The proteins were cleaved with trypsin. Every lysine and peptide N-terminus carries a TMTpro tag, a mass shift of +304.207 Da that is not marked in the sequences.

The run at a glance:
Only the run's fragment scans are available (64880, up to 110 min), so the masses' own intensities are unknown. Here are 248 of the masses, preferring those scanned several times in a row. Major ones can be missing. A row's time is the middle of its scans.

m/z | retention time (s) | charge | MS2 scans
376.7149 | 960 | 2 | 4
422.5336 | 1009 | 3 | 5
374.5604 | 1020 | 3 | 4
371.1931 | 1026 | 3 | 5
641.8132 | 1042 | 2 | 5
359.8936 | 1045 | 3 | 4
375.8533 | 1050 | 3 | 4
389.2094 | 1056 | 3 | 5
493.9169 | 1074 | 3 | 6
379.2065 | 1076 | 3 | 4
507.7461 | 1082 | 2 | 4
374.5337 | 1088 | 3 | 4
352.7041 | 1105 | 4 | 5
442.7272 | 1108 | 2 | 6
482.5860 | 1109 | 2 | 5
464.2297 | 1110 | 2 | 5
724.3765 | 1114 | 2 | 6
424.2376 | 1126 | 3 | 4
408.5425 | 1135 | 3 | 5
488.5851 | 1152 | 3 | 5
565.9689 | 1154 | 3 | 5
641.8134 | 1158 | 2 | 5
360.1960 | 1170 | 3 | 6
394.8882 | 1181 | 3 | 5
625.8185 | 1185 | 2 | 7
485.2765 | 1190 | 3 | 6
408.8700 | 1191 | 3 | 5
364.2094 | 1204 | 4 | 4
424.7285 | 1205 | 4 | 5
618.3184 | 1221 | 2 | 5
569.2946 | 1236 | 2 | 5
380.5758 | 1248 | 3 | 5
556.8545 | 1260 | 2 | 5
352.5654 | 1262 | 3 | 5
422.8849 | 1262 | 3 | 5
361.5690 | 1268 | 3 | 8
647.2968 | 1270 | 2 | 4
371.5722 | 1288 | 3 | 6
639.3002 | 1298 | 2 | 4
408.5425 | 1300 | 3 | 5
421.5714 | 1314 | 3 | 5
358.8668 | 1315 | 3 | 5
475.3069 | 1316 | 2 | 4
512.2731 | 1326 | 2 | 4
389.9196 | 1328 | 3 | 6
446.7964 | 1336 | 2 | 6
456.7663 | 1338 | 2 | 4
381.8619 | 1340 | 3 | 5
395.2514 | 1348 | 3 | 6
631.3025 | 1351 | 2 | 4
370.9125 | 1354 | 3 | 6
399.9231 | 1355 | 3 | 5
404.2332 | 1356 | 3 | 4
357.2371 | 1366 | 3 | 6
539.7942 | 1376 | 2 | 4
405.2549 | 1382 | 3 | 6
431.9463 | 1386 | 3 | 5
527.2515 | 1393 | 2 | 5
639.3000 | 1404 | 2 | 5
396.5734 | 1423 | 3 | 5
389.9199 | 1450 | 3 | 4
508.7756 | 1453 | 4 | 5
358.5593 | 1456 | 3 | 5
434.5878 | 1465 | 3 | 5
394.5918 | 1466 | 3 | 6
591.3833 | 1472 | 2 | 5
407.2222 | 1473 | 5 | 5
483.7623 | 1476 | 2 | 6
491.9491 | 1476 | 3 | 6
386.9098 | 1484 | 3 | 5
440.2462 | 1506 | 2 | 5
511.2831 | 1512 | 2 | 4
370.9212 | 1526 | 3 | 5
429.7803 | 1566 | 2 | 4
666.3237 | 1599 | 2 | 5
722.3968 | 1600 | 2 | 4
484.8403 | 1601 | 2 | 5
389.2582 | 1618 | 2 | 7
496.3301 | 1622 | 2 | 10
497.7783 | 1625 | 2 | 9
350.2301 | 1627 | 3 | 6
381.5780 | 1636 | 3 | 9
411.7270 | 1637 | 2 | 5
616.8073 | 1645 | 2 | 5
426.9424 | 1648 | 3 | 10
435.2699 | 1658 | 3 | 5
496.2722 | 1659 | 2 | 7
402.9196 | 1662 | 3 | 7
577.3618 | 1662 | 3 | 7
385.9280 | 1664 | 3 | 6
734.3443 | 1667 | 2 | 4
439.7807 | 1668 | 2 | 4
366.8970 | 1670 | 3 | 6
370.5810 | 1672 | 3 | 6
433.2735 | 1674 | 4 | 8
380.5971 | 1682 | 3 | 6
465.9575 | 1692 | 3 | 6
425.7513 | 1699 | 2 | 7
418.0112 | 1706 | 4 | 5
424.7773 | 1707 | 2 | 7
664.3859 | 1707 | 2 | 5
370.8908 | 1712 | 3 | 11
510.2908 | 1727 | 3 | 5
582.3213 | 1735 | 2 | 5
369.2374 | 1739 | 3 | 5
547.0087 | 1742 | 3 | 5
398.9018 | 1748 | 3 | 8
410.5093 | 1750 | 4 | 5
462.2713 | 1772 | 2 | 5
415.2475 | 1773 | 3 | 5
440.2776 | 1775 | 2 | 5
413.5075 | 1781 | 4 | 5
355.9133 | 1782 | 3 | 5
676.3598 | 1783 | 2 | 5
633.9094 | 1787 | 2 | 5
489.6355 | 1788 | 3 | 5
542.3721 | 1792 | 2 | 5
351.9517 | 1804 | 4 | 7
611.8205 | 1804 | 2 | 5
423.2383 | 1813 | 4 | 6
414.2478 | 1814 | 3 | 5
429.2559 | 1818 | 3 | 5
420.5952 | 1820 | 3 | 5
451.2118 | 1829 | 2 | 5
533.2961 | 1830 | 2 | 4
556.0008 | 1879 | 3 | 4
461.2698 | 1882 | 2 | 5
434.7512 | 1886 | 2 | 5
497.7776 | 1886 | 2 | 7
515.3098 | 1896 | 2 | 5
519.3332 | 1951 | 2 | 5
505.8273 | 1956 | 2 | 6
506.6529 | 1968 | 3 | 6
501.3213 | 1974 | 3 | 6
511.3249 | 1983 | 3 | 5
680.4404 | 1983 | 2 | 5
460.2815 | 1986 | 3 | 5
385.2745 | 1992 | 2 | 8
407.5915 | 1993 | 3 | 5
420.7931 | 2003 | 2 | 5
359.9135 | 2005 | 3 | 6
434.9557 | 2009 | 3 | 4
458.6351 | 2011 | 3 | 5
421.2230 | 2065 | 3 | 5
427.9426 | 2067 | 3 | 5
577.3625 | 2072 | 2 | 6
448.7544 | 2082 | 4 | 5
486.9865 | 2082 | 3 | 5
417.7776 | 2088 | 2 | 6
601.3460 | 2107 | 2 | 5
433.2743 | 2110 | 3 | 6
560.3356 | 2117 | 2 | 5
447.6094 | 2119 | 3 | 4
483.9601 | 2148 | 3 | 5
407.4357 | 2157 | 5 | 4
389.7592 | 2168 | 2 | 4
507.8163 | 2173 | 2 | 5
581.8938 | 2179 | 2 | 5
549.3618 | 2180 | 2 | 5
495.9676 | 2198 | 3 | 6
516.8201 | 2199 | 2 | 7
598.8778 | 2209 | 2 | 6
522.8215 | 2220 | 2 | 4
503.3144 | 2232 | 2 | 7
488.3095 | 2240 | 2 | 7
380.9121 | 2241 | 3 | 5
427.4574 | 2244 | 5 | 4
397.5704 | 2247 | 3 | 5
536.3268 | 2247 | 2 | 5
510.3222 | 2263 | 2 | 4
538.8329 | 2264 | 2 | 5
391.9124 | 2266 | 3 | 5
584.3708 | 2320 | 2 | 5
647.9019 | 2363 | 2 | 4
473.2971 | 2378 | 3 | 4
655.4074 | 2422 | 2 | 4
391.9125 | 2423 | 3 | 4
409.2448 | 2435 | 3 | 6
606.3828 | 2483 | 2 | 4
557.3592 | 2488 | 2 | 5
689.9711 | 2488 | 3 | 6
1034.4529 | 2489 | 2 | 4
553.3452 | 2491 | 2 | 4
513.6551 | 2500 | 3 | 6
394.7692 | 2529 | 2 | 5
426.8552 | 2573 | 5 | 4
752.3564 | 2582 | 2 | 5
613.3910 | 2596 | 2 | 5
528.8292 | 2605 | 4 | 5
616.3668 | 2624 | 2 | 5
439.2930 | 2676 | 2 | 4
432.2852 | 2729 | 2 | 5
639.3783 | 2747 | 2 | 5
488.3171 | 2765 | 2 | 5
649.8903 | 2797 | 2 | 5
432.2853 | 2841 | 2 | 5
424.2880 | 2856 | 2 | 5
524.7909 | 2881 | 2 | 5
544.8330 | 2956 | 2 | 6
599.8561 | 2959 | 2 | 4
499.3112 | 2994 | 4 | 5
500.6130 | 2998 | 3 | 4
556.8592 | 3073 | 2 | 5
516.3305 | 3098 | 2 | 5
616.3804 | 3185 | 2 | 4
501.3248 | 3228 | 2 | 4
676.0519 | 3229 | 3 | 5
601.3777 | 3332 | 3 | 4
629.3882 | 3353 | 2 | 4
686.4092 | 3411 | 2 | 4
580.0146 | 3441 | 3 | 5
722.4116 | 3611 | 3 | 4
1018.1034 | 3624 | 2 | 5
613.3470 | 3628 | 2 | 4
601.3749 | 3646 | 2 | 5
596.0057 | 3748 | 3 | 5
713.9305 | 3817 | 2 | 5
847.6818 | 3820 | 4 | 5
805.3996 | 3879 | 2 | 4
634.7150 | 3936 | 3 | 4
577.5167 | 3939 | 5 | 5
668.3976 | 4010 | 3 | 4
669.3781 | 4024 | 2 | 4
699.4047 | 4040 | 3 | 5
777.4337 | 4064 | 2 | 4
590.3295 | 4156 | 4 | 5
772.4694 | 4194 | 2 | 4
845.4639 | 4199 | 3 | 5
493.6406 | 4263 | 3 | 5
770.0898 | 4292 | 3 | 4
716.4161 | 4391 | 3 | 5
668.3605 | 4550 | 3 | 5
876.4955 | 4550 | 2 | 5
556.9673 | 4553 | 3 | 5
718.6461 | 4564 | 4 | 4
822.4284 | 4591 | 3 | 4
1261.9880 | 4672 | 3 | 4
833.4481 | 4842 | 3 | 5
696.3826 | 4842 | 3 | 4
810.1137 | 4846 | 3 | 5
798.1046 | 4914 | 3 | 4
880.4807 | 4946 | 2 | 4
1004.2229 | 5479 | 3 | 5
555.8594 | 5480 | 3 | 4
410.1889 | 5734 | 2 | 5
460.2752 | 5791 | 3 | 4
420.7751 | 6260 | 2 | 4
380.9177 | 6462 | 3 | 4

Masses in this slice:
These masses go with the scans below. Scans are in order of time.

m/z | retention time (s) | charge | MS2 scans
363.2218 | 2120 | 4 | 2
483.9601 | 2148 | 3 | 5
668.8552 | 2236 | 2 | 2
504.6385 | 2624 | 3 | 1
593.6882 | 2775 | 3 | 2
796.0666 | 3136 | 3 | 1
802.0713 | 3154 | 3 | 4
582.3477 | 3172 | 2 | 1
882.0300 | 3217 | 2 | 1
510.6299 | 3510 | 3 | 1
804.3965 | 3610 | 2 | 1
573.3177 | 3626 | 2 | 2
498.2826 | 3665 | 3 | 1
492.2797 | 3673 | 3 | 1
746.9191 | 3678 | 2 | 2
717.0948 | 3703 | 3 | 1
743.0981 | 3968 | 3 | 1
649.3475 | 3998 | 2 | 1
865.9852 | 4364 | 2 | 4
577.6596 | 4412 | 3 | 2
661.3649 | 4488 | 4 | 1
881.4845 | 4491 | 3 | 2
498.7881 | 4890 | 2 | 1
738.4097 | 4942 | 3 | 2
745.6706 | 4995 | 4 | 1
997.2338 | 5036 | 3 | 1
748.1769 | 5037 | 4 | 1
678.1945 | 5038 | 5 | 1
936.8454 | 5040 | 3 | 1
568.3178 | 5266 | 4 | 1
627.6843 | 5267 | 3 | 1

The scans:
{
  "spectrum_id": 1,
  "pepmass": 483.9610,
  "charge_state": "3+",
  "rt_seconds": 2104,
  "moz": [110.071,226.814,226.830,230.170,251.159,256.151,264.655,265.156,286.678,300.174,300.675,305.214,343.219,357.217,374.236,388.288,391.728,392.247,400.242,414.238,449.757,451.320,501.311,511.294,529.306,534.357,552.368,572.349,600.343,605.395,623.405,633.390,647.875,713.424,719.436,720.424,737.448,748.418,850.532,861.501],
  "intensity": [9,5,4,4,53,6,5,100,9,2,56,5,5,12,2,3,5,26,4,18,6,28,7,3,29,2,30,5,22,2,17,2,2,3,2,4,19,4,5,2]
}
Call: SHALNATK
Estimated confidence: high
Matched peaks: 110.071 is immonium H; 256.151 is b2-H2O++; 265.156 is b2++; 300.675 is b3++; 305.214 is tag ion; 357.217 is b4++; 392.247 is b1; 414.238 is b5++; 449.757 is b6++; 451.320 is y1; 501.311 is a2; 511.294 is b2-H2O; 529.306 is b2; 534.357 is y2-H2O; 552.368 is y2; 572.349 is a3; 600.343 is b3; 605.395 is y3-H2O; 623.405 is y3; 713.424 is b4; 719.436 is y4-H2O; 720.424 is y4-NH3; 737.448 is y4; 850.532 is y5

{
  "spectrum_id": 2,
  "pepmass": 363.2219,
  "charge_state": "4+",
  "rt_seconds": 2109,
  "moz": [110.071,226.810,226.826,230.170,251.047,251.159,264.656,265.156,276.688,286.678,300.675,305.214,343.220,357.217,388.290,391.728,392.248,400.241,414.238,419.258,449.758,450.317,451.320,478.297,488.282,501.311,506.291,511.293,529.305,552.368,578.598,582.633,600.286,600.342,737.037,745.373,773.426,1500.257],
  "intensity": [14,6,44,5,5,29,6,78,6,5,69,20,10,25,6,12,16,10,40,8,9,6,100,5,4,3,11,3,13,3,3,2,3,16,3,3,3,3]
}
Same neutral mass as scan 1, in a different charge state and at about the same time. Shared peaks include that scan's b2++, b3, b3++, b4++, b5++, b6++, y1 and y2.
Call: SHALNATK
Estimated confidence: high
Matched peaks: 110.071 is immonium H; 265.156 is b2++; 276.688 is y2++; 300.675 is b3++; 305.214 is tag ion; 357.217 is b4++; 392.248 is b1; 414.238 is b5++; 449.758 is b6++; 451.320 is y1; 501.311 is a2; 511.293 is b2-H2O; 529.305 is b2; 552.368 is y2; 600.342 is b3

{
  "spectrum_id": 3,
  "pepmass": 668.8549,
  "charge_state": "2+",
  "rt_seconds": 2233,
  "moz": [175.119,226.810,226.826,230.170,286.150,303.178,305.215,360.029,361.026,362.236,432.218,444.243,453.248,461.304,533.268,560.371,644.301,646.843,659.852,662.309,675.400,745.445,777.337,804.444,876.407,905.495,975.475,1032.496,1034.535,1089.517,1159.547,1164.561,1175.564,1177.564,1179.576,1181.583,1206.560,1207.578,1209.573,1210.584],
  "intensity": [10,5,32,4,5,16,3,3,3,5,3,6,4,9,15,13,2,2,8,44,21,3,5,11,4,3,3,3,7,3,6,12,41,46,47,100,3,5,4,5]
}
Call: GVVDETEAGR
Estimated confidence: high
Matched peaks: 175.119 is y1; 286.150 is y3-NH3; 303.178 is y3; 305.215 is tag ion; 362.236 is b1; 432.218 is y4; 461.304 is b2; 533.268 is y5; 560.371 is b3; 644.301 is y6-H2O; 659.852 is precursor-H2O++; 662.309 is y6; 675.400 is b4; 777.337 is y7; 804.444 is b5; 876.407 is y8; 905.495 is b6; 975.475 is y9; 1034.535 is b7

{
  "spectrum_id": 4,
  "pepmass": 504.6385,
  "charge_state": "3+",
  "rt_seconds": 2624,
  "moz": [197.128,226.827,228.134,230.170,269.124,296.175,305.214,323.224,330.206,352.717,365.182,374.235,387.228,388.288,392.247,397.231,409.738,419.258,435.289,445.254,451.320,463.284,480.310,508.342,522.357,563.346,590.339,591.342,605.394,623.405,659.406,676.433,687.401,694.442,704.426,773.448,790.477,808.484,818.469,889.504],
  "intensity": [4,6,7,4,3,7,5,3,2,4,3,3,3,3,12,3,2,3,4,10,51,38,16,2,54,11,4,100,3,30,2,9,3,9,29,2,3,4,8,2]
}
Call: SAQLNATAK
Estimated confidence: high
Matched peaks: 228.134 is int(LN); 305.214 is tag ion; 392.247 is b1; 435.289 is a2; 451.320 is y1; 463.284 is b2; 522.357 is y2; 563.346 is a3; 591.342 is b3; 605.394 is y3-H2O; 623.405 is y3; 676.433 is y4-H2O; 687.401 is b4-NH3; 694.442 is y4; 704.426 is b4; 790.477 is y5-H2O; 808.484 is y5; 818.469 is b5; 889.504 is b6

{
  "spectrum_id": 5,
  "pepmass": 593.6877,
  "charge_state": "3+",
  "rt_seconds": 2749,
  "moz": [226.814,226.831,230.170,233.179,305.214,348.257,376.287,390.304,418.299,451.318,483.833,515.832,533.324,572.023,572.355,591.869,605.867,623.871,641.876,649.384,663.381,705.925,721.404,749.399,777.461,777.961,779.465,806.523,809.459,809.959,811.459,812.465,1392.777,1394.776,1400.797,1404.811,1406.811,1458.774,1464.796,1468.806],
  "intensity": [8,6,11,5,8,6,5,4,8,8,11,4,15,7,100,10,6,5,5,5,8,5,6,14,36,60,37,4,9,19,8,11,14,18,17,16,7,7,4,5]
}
Call: LDTDM[Oxidation]KK
Estimated confidence: fairly high
Matched peaks: 305.214 is tag ion; 390.304 is a1; 418.299 is b1; 451.318 is y1; 483.833 is y3-CH4SO++; 515.832 is y3++; 533.324 is b2; 572.355 is precursor-CH4SO+++; 591.869 is y5-CH4SO++; 623.871 is y5++; 721.404 is a4; 749.399 is b4

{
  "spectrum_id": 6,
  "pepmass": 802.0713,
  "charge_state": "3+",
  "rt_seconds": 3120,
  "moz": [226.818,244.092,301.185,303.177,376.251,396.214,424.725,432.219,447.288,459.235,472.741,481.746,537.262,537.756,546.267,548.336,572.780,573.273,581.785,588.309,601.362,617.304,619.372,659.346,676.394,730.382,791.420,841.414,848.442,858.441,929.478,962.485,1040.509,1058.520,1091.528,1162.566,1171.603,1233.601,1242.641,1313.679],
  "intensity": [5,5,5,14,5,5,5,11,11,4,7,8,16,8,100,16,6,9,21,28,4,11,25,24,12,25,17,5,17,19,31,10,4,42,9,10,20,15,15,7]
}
Call: AATAGN[Deamidated]GNEAAIEAQAAGVEQR
Estimated confidence: high
Matched peaks: 244.092 is int(NE); 303.177 is y2; 376.251 is b1; 432.219 is y3; 447.288 is b2; 548.336 is b3; 588.309 is y5; 601.362 is b4-H2O; 619.372 is b4; 659.346 is y6; 676.394 is b5; 730.382 is y7; 791.420 is b6; 841.414 is y8-NH3; 848.442 is b7; 858.441 is y8; 929.478 is y9; 962.485 is b8; 1040.509 is y10-H2O; 1058.520 is y10; 1091.528 is b9; 1162.566 is b10; 1171.603 is y11; 1233.601 is b11; 1242.641 is y12; 1313.679 is y13

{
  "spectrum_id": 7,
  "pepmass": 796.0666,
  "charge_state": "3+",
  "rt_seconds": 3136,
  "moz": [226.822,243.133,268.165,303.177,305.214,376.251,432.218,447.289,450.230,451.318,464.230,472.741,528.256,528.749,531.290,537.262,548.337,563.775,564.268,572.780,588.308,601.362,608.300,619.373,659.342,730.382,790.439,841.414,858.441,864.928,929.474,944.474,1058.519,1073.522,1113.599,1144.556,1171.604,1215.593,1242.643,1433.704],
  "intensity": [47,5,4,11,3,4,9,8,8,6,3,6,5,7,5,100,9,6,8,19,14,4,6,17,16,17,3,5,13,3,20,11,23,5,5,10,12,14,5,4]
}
Compared with scan 6, the neutral mass is about 18.01 Da lighter. The peaks in common include that scan's y5, y6, y7, y8, y9, y10, y11 and y12. Moved by the same mass: that scan's b8 to 944.474, b9 to 1073.522, b10 to 1144.556, b11 to 1215.593.
Call: AATAGNGN[Ammonia-loss]EAAIEAQAAGVEQR
Estimated confidence: medium
Matched peaks: 243.133 is int(IE); 303.177 is y2; 305.214 is tag ion; 376.251 is b1; 432.218 is y3; 447.289 is b2; 531.290 is y4; 548.337 is b3; 588.308 is y5; 601.362 is b4-H2O; 619.373 is b4; 659.342 is y6; 730.382 is y7; 790.439 is b6; 841.414 is y8-NH3; 858.441 is y8; 929.474 is y9; 944.474 is b8; 1058.519 is y10; 1073.522 is b9; 1144.556 is b10; 1171.604 is y11; 1215.593 is b11; 1242.643 is y12

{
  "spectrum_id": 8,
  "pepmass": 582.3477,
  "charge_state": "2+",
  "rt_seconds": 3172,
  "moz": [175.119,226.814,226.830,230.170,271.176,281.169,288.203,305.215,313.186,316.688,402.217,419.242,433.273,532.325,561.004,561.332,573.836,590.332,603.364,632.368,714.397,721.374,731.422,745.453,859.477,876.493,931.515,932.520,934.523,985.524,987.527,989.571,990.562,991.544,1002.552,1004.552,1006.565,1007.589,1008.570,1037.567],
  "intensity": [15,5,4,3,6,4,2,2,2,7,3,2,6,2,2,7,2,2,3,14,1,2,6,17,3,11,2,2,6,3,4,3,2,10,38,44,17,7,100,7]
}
Call: QQALMLR
Estimated confidence: high
Matched peaks: 175.119 is y1; 271.176 is y2-NH3; 288.203 is y2; 305.215 is tag ion; 313.186 is int(QAL); 402.217 is y3-NH3; 419.242 is y3; 433.273 is b1; 532.325 is y4; 561.332 is b2; 573.836 is precursor-NH3++; 603.364 is y5; 632.368 is b3; 714.397 is y6-NH3; 731.422 is y6; 745.453 is b4; 876.493 is b5; 989.571 is b6

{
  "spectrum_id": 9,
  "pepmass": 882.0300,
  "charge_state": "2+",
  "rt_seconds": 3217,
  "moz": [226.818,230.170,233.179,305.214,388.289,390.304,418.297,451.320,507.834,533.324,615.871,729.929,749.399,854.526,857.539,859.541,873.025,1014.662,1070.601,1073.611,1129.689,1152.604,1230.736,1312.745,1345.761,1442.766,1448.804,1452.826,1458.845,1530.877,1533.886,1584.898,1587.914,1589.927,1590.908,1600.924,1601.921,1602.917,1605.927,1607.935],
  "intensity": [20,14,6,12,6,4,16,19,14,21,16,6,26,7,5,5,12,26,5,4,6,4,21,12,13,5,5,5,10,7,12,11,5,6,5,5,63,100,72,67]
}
Relative to scan 5, the neutral mass is about 16.00 Da lighter. Recurring here: that scan's b1, b2, b4 and y1. Moved by the same mass, divided by the ion's charge: scan 5's y5++ to 615.871.
Call: LDTDMKK
Estimated confidence: high
Matched peaks: 305.214 is tag ion; 390.304 is a1; 418.297 is b1; 451.320 is y1; 533.324 is b2; 615.871 is y5++; 749.399 is b4; 873.025 is precursor-H2O++; 1014.662 is y3; 1129.689 is y4; 1230.736 is y5; 1312.745 is b6; 1345.761 is y6

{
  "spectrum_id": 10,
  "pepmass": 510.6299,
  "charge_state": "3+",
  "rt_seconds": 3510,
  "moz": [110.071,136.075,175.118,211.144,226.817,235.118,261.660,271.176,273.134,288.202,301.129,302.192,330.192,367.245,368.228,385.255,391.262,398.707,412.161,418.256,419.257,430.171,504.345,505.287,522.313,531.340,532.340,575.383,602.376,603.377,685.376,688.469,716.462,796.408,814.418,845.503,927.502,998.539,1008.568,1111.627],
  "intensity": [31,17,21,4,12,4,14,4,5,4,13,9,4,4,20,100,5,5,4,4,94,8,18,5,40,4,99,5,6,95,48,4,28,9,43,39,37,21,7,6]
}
Call: NIALEYHPLR
Estimated confidence: high
Matched peaks: 110.071 is immonium H; 136.075 is immonium Y; 175.118 is y1; 211.144 is int(PL); 235.118 is int(HP); 261.660 is y4++; 271.176 is y2-NH3; 273.134 is int(YH-CO); 288.202 is y2; 301.129 is int(YH); 367.245 is y3-H2O; 368.228 is y3-NH3; 385.255 is y3; 391.262 is a1; 398.707 is y6-H2O++; 412.161 is int(EYH-H2O); 419.257 is b1; 430.171 is int(EYH); 504.345 is a2; 505.287 is y4-NH3; 522.313 is y4; 532.340 is b2; 575.383 is a3; 603.377 is b3; 685.376 is y5; 688.469 is a4; 716.462 is b4; 796.408 is y6-H2O; 814.418 is y6; 845.503 is b5; 927.502 is y7; 998.539 is y8; 1008.568 is b6; 1111.627 is y9

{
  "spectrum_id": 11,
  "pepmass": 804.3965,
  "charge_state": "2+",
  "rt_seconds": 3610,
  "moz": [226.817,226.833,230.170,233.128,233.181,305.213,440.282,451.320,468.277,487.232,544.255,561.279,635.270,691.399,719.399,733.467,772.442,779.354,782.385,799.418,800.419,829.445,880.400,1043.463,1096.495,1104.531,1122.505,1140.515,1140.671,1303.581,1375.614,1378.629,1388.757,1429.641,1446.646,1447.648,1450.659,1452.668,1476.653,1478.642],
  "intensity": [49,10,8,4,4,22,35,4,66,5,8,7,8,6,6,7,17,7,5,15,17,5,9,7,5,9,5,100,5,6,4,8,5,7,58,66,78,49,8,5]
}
Call: YPYTSMGPMTR
Estimated confidence: high
Matched peaks: 305.213 is tag ion; 440.282 is a1; 468.277 is b1; 487.232 is y4-NH3; 544.255 is y5-NH3; 561.279 is y5; 779.354 is y7; 829.445 is b4; 880.400 is y8; 1043.463 is y9; 1104.531 is b7; 1122.505 is y10-H2O; 1140.515 is y10

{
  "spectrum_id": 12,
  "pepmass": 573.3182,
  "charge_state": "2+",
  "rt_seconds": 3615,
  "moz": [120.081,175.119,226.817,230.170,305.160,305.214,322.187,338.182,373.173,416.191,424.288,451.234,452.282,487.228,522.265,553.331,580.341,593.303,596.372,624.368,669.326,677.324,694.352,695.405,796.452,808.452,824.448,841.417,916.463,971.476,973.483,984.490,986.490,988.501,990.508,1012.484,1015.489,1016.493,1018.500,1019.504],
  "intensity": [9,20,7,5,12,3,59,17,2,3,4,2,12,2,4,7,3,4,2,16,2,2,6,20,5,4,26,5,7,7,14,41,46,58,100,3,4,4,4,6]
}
Call: FTAAEFR
Estimated confidence: high
Matched peaks: 120.081 is immonium F; 175.119 is y1; 305.160 is y2-NH3; 305.214 is tag ion; 322.187 is y2; 373.173 is int(TAAE); 424.288 is a1; 451.234 is y3; 452.282 is b1; 522.265 is y4; 553.331 is b2; 593.303 is y5; 596.372 is a3; 624.368 is b3; 677.324 is y6-NH3; 694.352 is y6; 695.405 is b4; 796.452 is a5; 824.448 is b5

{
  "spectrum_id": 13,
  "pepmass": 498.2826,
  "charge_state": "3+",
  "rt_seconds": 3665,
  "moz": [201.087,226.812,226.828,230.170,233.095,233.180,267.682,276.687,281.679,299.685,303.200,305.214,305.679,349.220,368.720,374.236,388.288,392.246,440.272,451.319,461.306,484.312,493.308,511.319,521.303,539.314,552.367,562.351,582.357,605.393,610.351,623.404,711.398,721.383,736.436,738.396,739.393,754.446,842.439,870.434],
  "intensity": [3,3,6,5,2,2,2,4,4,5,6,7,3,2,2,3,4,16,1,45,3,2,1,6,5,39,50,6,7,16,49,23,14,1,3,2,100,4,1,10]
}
Call: SFAEMATK
Estimated confidence: high
Matched peaks: 201.087 is int(AE); 267.682 is y2-H2O++; 276.687 is y2++; 303.200 is y3-H2O++; 305.214 is tag ion; 368.720 is y4-H2O++; 392.246 is b1; 451.319 is y1; 511.319 is a2; 521.303 is b2-H2O; 539.314 is b2; 552.367 is y2; 582.357 is a3; 605.393 is y3-H2O; 610.351 is b3; 623.404 is y3; 711.398 is a4; 721.383 is b4-H2O; 736.436 is y4-H2O; 739.393 is b4; 754.446 is y4; 842.439 is a5; 870.434 is b5

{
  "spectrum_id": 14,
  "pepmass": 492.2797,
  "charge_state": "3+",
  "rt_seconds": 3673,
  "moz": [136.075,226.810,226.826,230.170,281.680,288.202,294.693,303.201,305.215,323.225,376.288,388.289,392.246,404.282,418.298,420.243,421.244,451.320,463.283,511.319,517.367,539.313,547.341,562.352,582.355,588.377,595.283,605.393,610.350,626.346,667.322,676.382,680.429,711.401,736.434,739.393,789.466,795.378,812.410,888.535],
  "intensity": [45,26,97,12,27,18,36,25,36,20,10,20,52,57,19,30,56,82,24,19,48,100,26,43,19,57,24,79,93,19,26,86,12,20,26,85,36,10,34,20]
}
Compared with scan 13, the neutral mass is about 18.01 Da lighter. Recurring here: that scan's b1, b2, b3, b4 and y1. Shifted by that mass: scan 13's y3 to 605.393, y4 to 736.434.
Call: SFAEMAT[Dehydrated]K
Estimated confidence: fairly high
Matched peaks: 303.201 is y3++; 305.215 is tag ion; 392.246 is b1; 451.320 is y1; 511.319 is a2; 539.313 is b2; 582.355 is a3; 605.393 is y3; 610.350 is b3; 711.401 is a4; 736.434 is y4; 739.393 is b4

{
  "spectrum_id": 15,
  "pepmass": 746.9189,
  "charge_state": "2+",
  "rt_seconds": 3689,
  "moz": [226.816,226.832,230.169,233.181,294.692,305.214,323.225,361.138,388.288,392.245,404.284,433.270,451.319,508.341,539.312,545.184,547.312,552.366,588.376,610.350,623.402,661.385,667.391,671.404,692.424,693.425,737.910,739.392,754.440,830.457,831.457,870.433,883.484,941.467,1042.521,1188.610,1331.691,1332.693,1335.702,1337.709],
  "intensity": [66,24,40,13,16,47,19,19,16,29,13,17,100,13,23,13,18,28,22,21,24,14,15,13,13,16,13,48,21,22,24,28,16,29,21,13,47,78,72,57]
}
Same neutral mass as scan 13, in a different charge state and at about the same time. Recurring here: scan 13's b2, b3, b4, b5, y1, y2, y3 and y4.
Call: SFAEMATK
Estimated confidence: high
Matched peaks: 305.214 is tag ion; 392.245 is b1; 451.319 is y1; 539.312 is b2; 552.366 is y2; 610.350 is b3; 623.402 is y3; 737.910 is precursor-H2O++; 739.392 is b4; 754.440 is y4; 870.433 is b5; 883.484 is y5; 941.467 is b6; 1042.521 is b7

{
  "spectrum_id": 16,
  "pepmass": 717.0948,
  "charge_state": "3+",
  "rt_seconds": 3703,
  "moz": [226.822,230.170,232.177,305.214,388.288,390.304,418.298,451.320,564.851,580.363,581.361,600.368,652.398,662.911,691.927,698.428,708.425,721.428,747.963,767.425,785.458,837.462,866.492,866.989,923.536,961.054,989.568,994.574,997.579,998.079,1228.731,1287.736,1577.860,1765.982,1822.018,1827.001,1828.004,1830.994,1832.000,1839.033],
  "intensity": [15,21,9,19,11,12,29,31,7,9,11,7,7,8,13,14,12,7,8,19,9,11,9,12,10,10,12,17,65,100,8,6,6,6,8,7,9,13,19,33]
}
Call: IYADKLEQEK
Estimated confidence: high
Matched peaks: 305.214 is tag ion; 390.304 is a1; 418.298 is b1; 451.320 is y1; 580.363 is y2; 581.361 is b2; 600.368 is b5++; 652.398 is b3; 691.927 is y6++; 708.425 is y3; 721.428 is b7++; 767.425 is b4; 785.458 is b8++; 837.462 is y4; 866.492 is y9++; 866.989 is y9++ 13C

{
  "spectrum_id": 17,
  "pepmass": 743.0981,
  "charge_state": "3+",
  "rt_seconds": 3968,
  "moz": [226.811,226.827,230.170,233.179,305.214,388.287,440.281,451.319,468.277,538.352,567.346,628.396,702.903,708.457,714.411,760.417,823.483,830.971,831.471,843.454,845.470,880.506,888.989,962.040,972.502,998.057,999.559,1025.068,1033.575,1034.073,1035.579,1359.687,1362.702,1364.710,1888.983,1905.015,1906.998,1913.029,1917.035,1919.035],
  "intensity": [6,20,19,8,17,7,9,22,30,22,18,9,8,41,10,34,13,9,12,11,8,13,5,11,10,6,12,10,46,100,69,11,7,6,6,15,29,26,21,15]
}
Call: YVFEEKDGLSK
Estimated confidence: high
Matched peaks: 305.214 is tag ion; 440.281 is a1; 451.319 is y1; 468.277 is b1; 538.352 is y2; 567.346 is b2; 628.396 is y6++; 702.903 is b6++; 708.457 is y4; 714.411 is b3; 760.417 is b7++; 823.483 is y5; 830.971 is y9++; 831.471 is y9++ 13C; 843.454 is b4; 845.470 is b9++; 880.506 is y10++; 888.989 is b10++; 972.502 is b5

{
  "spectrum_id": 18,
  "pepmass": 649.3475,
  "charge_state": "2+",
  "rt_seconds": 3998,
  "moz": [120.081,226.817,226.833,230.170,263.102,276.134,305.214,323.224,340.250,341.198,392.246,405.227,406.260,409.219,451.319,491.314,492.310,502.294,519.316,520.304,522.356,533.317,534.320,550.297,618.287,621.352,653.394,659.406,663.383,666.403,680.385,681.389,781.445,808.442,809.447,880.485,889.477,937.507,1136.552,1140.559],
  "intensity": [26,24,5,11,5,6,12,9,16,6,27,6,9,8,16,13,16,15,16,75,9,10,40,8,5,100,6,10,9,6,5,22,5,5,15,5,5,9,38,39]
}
Call: MNLPEFSR
Estimated confidence: fairly high
Matched peaks: 120.081 is immonium F; 305.214 is tag ion; 409.219 is y3; 550.297 is b2; 618.287 is y5-NH3; 663.383 is b3; 889.477 is b5

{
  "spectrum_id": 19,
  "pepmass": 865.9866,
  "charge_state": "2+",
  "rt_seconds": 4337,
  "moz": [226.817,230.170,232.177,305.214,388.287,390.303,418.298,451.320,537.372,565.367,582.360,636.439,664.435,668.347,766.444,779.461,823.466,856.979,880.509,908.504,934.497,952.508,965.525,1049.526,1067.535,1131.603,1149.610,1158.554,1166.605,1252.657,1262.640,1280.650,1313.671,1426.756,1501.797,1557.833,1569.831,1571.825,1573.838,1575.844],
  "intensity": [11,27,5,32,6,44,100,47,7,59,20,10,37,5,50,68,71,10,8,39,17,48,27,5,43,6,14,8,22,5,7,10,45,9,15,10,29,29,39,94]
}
Call: IFVDEGPSMK
Estimated confidence: high
Matched peaks: 305.214 is tag ion; 390.303 is a1; 418.298 is b1; 451.320 is y1; 537.372 is a2; 565.367 is b2; 582.360 is y2; 636.439 is a3; 664.435 is b3; 766.444 is y4; 779.461 is b4; 823.466 is y5; 856.979 is precursor-H2O++; 880.509 is a5; 908.504 is b5; 934.497 is y6-H2O; 952.508 is y6; 965.525 is b6; 1049.526 is y7-H2O; 1067.535 is y7; 1131.603 is b8-H2O; 1149.610 is b8; 1166.605 is y8; 1252.657 is a9; 1262.640 is b9-H2O; 1280.650 is b9; 1313.671 is y9

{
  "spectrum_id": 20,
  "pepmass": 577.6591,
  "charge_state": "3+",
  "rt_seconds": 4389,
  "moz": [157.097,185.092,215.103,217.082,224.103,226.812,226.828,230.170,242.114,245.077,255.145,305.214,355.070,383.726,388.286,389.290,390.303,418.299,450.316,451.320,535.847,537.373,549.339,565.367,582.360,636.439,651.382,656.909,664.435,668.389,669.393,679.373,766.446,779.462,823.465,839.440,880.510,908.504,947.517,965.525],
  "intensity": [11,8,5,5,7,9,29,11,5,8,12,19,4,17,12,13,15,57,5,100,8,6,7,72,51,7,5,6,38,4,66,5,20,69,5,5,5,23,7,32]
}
The same neutral mass as scan 19, in a different charge state. Recurring here: scan 19's b3, b4, b5, b6, y1, y2, y4 and y5.
Call: IFVDEGPSMK
Estimated confidence: high
Matched peaks: 157.097 is int(PS-CO); 185.092 is int(PS); 215.103 is int(VD); 217.082 is int(DE-CO); 224.103 is int(GPS-H2O); 242.114 is int(GPS); 245.077 is int(DE); 305.214 is tag ion; 383.726 is y4++; 390.303 is a1; 418.299 is b1; 451.320 is y1; 537.373 is a2; 565.367 is b2; 582.360 is y2; 636.439 is a3; 651.382 is y3-H2O; 664.435 is b3; 669.393 is y3; 766.446 is y4; 779.462 is b4; 823.465 is y5; 880.510 is a5; 908.504 is b5; 947.517 is b6-H2O; 965.525 is b6

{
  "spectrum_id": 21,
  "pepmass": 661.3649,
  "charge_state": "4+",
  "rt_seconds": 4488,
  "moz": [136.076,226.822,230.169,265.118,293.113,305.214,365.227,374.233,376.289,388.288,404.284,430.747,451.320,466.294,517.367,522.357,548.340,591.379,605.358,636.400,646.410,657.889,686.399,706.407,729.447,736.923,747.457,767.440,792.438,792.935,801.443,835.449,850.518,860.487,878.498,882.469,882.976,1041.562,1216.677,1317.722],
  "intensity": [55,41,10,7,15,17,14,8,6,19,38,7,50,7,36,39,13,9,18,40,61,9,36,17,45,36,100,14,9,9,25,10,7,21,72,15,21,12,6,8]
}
Call: VIETMYETGKDMNAK
Estimated confidence: high
Matched peaks: 136.076 is immonium Y; 265.118 is int(YE-CO); 293.113 is int(YE); 305.214 is tag ion; 376.289 is a1; 404.284 is b1; 451.320 is y1; 517.367 is b2; 522.357 is y2; 548.340 is int(KD); 591.379 is int(TGK); 605.358 is int(GKD); 636.400 is y3; 646.410 is b3; 657.889 is y6++; 686.399 is y7++; 706.407 is int(TGKD); 729.447 is b4-H2O; 736.923 is y8++; 747.457 is b4; 767.440 is y4; 792.438 is y9-H2O++; 792.935 is y9-NH3++; 801.443 is y9++; 860.487 is b5-H2O; 878.498 is b5; 882.469 is y5; 882.976 is y10++; 1041.562 is b6

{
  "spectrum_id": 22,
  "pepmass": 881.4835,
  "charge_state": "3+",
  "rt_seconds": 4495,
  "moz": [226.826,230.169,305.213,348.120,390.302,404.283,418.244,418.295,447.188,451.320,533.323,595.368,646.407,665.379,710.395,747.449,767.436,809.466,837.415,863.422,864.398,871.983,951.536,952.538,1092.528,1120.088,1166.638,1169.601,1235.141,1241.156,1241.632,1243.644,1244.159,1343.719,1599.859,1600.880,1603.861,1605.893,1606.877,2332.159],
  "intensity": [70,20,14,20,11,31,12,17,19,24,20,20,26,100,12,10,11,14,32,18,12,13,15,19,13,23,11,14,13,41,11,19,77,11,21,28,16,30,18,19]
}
The same neutral mass as scan 21, at another charge and at about the same time. Shared peaks include that scan's b1, b3, b4, y1 and y4.
Call: VIETMYETGKDMNAK
Estimated confidence: fairly high
Matched peaks: 305.213 is tag ion; 404.283 is b1; 451.320 is y1; 646.407 is b3; 747.449 is b4; 767.436 is y4; 871.983 is b10-H2O++; 1120.088 is y14++

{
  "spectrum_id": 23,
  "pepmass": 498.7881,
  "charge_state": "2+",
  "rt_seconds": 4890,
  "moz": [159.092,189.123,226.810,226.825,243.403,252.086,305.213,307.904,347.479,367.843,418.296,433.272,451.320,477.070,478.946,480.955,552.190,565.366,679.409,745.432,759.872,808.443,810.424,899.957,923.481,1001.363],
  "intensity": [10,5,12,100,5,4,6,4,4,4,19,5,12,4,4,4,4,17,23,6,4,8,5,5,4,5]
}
Call: unassigned

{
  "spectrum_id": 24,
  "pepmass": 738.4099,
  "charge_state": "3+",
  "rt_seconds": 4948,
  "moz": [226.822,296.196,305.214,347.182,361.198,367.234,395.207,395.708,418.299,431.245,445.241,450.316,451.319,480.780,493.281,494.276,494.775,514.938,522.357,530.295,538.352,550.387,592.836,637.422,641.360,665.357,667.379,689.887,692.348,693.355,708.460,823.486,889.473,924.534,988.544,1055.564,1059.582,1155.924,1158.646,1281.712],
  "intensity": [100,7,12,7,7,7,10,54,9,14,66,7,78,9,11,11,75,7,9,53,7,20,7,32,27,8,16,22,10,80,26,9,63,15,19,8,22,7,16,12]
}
Call: MEGAPVVAVMTDASVK
Estimated confidence: high
Matched peaks: 296.196 is int(PVV); 305.214 is tag ion; 367.234 is int(APVV); 451.319 is y1; 550.387 is y2; 637.422 is y3; 665.357 is a4; 693.355 is b4; 708.460 is y4; 823.486 is y5; 889.473 is b6; 924.534 is y6; 988.544 is b7; 1055.564 is y7; 1059.582 is b8; 1158.646 is b9

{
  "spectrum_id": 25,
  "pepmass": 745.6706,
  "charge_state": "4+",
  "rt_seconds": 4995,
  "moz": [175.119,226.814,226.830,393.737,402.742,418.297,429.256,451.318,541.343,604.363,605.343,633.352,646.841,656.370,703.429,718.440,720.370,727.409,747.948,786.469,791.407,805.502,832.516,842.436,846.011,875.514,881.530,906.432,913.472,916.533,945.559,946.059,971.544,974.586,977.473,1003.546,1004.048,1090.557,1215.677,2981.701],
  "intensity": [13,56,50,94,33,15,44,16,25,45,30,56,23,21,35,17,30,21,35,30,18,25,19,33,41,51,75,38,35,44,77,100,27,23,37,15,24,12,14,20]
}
Call: LGEVTAVPGRPIPVAQLADADALM[Oxidation]VR
Estimated confidence: high
Matched peaks: 175.119 is y1; 418.297 is b1; 541.343 is y5-CH4SO; 604.363 is b3; 605.343 is y5; 656.370 is y6-CH4SO; 703.429 is b4; 720.370 is y6; 727.409 is y7-CH4SO; 747.948 is b12++; 786.469 is b5-H2O; 791.407 is y7; 842.436 is y8-CH4SO; 846.011 is b14++; 875.514 is b6; 881.530 is b15++; 906.432 is y8; 913.472 is y9-CH4SO; 945.559 is b16++; 946.059 is b16++ 13C; 971.544 is y19-CH4SO++; 974.586 is b7; 977.473 is y9; 1003.546 is y19++; 1004.048 is y19++ 13C; 1090.557 is y10

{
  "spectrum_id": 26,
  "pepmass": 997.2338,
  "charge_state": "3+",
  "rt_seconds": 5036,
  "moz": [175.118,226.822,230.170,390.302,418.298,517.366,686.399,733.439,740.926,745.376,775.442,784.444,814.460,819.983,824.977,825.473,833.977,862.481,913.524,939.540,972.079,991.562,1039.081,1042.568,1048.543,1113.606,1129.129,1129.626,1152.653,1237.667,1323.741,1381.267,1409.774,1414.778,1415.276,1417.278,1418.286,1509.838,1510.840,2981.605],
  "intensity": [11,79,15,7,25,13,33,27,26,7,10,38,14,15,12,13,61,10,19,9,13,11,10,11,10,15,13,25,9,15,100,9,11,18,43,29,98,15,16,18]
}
Call: LVTDEGEKSVPLAEVQPGMLLR
Estimated confidence: high
Matched peaks: 175.118 is y1; 390.302 is a1; 418.298 is b1; 517.366 is b2; 686.399 is y6; 733.439 is b4; 740.926 is b8++; 775.442 is b9-H2O++; 784.444 is b9++; 814.460 is y7; 824.977 is b10-H2O++; 825.473 is b10-H2O++ 13C; 833.977 is b10++; 862.481 is b5; 913.524 is y8; 991.562 is precursor-NH3+++; 1039.081 is b14++; 1042.568 is y9; 1048.543 is b7; 1113.606 is y10; 1129.129 is y18++; 1129.626 is y18++ 13C; 1152.653 is b16++; 1323.741 is y12; 1509.838 is y14; 1510.840 is y14 13C

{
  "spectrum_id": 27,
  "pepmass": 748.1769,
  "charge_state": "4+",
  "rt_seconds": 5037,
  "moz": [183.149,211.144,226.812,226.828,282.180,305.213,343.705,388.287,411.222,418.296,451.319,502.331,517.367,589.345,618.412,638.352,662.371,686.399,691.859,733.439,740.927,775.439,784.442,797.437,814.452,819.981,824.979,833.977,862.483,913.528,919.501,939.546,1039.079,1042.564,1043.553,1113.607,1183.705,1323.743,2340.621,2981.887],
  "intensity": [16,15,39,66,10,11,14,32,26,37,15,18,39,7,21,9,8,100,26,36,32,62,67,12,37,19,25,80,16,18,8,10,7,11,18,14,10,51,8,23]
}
Same neutral mass as scan 26, in a different charge state and at about the same time. Recurring here: that scan's b10++, b14++, y6, y7, y8, y9, y10 and y12.
Call: LVTDEGEKSVPLAEVQPGMLLR
Estimated confidence: high
Matched peaks: 183.149 is int(PL-CO); 211.144 is int(PL); 282.180 is int(PLA); 305.213 is tag ion; 343.705 is y6++; 411.222 is int(PLAE); 418.296 is b1; 517.367 is b2; 589.345 is y5; 618.412 is b3; 638.352 is int(PLAEVQ); 662.371 is y12++; 686.399 is y6; 733.439 is b4; 740.927 is b8++; 775.439 is b9-H2O++; 784.442 is b9++; 797.437 is y7-NH3; 814.452 is y7; 824.979 is b10-H2O++; 833.977 is b10++; 862.483 is b5; 913.528 is y8; 919.501 is b6; 1039.079 is b14++; 1042.564 is y9; 1113.607 is y10; 1323.743 is y12

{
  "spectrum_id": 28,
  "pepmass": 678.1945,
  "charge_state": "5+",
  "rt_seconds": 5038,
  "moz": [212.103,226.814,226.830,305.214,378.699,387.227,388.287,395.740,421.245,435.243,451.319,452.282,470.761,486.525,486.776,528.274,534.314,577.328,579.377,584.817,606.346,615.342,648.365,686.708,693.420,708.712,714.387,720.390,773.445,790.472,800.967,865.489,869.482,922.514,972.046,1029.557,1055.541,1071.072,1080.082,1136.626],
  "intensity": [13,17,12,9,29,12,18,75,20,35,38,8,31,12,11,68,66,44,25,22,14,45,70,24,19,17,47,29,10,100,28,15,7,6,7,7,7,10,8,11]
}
Call: HAEGGLADLKENVDTLIVIPNQK
Estimated confidence: high
Matched peaks: 212.103 is int(PN); 305.214 is tag ion; 378.699 is b5++; 387.227 is y4-NH3++; 395.740 is y4++; 435.243 is b6++; 451.319 is y1; 452.282 is y5++; 470.761 is b7++; 528.274 is b8++; 534.314 is b10+++; 577.328 is b11+++; 579.377 is y2; 584.817 is b9++; 615.342 is b12+++; 648.365 is b13+++; 686.708 is b14+++; 693.420 is y3; 720.390 is b15+++; 773.445 is y4-NH3; 790.472 is y4; 800.967 is b10++; 865.489 is b11++; 869.482 is b6; 922.514 is b12++; 972.046 is b13++; 1029.557 is b14++; 1055.541 is b8; 1071.072 is b15-H2O++; 1080.082 is b15++; 1136.626 is b16++

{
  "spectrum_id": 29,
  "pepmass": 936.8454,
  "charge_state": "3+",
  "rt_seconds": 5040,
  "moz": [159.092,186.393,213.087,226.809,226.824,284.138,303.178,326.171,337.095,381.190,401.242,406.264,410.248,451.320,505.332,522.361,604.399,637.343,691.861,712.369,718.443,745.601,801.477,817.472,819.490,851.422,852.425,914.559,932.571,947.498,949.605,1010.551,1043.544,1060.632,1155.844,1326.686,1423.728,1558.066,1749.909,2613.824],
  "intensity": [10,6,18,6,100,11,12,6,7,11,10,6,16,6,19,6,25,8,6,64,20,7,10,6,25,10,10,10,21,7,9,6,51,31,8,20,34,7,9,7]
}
Call: TVVNTLQPDLPPWPATGTIAEQR
Estimated confidence: high
Matched peaks: 159.092 is immonium W; 213.087 is int(PD); 284.138 is int(PW); 303.178 is y2; 326.171 is int(PDL); 381.190 is int(PPW); 406.264 is b1; 505.332 is b2; 604.399 is b3; 712.369 is y13++; 718.443 is b4; 801.477 is b5-H2O; 819.490 is b5; 914.559 is b6-H2O; 932.571 is b6; 1043.544 is y10; 1060.632 is b7; 1326.686 is y12; 1423.728 is y13

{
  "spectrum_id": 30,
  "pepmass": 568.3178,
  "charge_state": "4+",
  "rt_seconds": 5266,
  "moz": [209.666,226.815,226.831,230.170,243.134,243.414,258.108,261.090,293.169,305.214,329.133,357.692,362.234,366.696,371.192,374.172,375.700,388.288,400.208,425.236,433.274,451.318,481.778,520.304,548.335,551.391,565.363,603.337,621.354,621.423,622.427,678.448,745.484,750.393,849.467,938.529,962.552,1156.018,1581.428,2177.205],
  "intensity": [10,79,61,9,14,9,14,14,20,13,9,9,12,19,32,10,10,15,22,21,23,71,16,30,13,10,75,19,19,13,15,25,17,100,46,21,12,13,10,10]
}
Call: GASTEVLEQIMELNK
Estimated confidence: high
Matched peaks: 243.134 is int(LE); 258.108 is int(EQ); 261.090 is int(ME); 305.214 is tag ion; 362.234 is b1; 371.192 is int(LEQ); 374.172 is int(IME); 433.274 is b2; 451.318 is y1; 520.304 is b3; 548.335 is y2-NH3; 565.363 is y2; 603.337 is b4-H2O; 621.354 is b4; 678.448 is y3; 750.393 is b5; 849.467 is b6; 938.529 is y5; 962.552 is b7

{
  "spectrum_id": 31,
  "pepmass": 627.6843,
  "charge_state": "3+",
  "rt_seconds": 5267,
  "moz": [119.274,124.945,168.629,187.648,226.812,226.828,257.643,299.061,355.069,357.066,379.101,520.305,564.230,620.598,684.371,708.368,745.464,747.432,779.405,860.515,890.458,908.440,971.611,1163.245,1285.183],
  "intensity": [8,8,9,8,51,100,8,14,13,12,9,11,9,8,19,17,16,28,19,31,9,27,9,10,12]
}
Call: QSLGGLIEAYEAVAR
Estimated confidence: fairly high
Matched peaks: 520.305 is b2; 708.368 is y6; 747.432 is b5; 779.405 is y7; 860.515 is b6; 908.440 is y8

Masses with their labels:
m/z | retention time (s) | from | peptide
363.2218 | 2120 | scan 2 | SHALNATK
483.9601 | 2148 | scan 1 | SHALNATK
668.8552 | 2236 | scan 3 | GVVDETEAGR
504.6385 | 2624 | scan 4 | SAQLNATAK
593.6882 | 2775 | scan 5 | LDTDM[Oxidation]KK
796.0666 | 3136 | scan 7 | AATAGNGN[Ammonia-loss]EAAIEAQAAGVEQR (uncertain)
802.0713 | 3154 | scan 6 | AATAGN[Deamidated]GNEAAIEAQAAGVEQR
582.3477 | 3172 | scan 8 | QQALMLR
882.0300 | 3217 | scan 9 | LDTDMKK
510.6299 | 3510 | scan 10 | NIALEYHPLR
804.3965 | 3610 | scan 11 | YPYTSMGPMTR
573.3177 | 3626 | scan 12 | FTAAEFR
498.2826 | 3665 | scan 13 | SFAEMATK
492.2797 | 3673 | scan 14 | SFAEMAT[Dehydrated]K
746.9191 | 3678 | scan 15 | SFAEMATK
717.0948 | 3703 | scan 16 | IYADKLEQEK
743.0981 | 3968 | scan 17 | YVFEEKDGLSK
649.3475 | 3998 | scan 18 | MNLPEFSR
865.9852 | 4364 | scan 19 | IFVDEGPSMK
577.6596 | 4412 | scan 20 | IFVDEGPSMK
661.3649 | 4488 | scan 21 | VIETMYETGKDMNAK
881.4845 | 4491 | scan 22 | VIETMYETGKDMNAK
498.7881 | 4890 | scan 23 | no label
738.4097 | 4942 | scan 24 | MEGAPVVAVMTDASVK
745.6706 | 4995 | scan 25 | LGEVTAVPGRPIPVAQLADADALM[Oxidation]VR
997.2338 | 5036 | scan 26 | LVTDEGEKSVPLAEVQPGMLLR
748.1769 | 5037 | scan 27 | LVTDEGEKSVPLAEVQPGMLLR
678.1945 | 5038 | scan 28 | HAEGGLADLKENVDTLIVIPNQK
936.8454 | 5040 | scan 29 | TVVNTLQPDLPPWPATGTIAEQR
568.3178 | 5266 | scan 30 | GASTEVLEQIMELNK
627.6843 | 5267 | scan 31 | QSLGGLIEAYEAVAR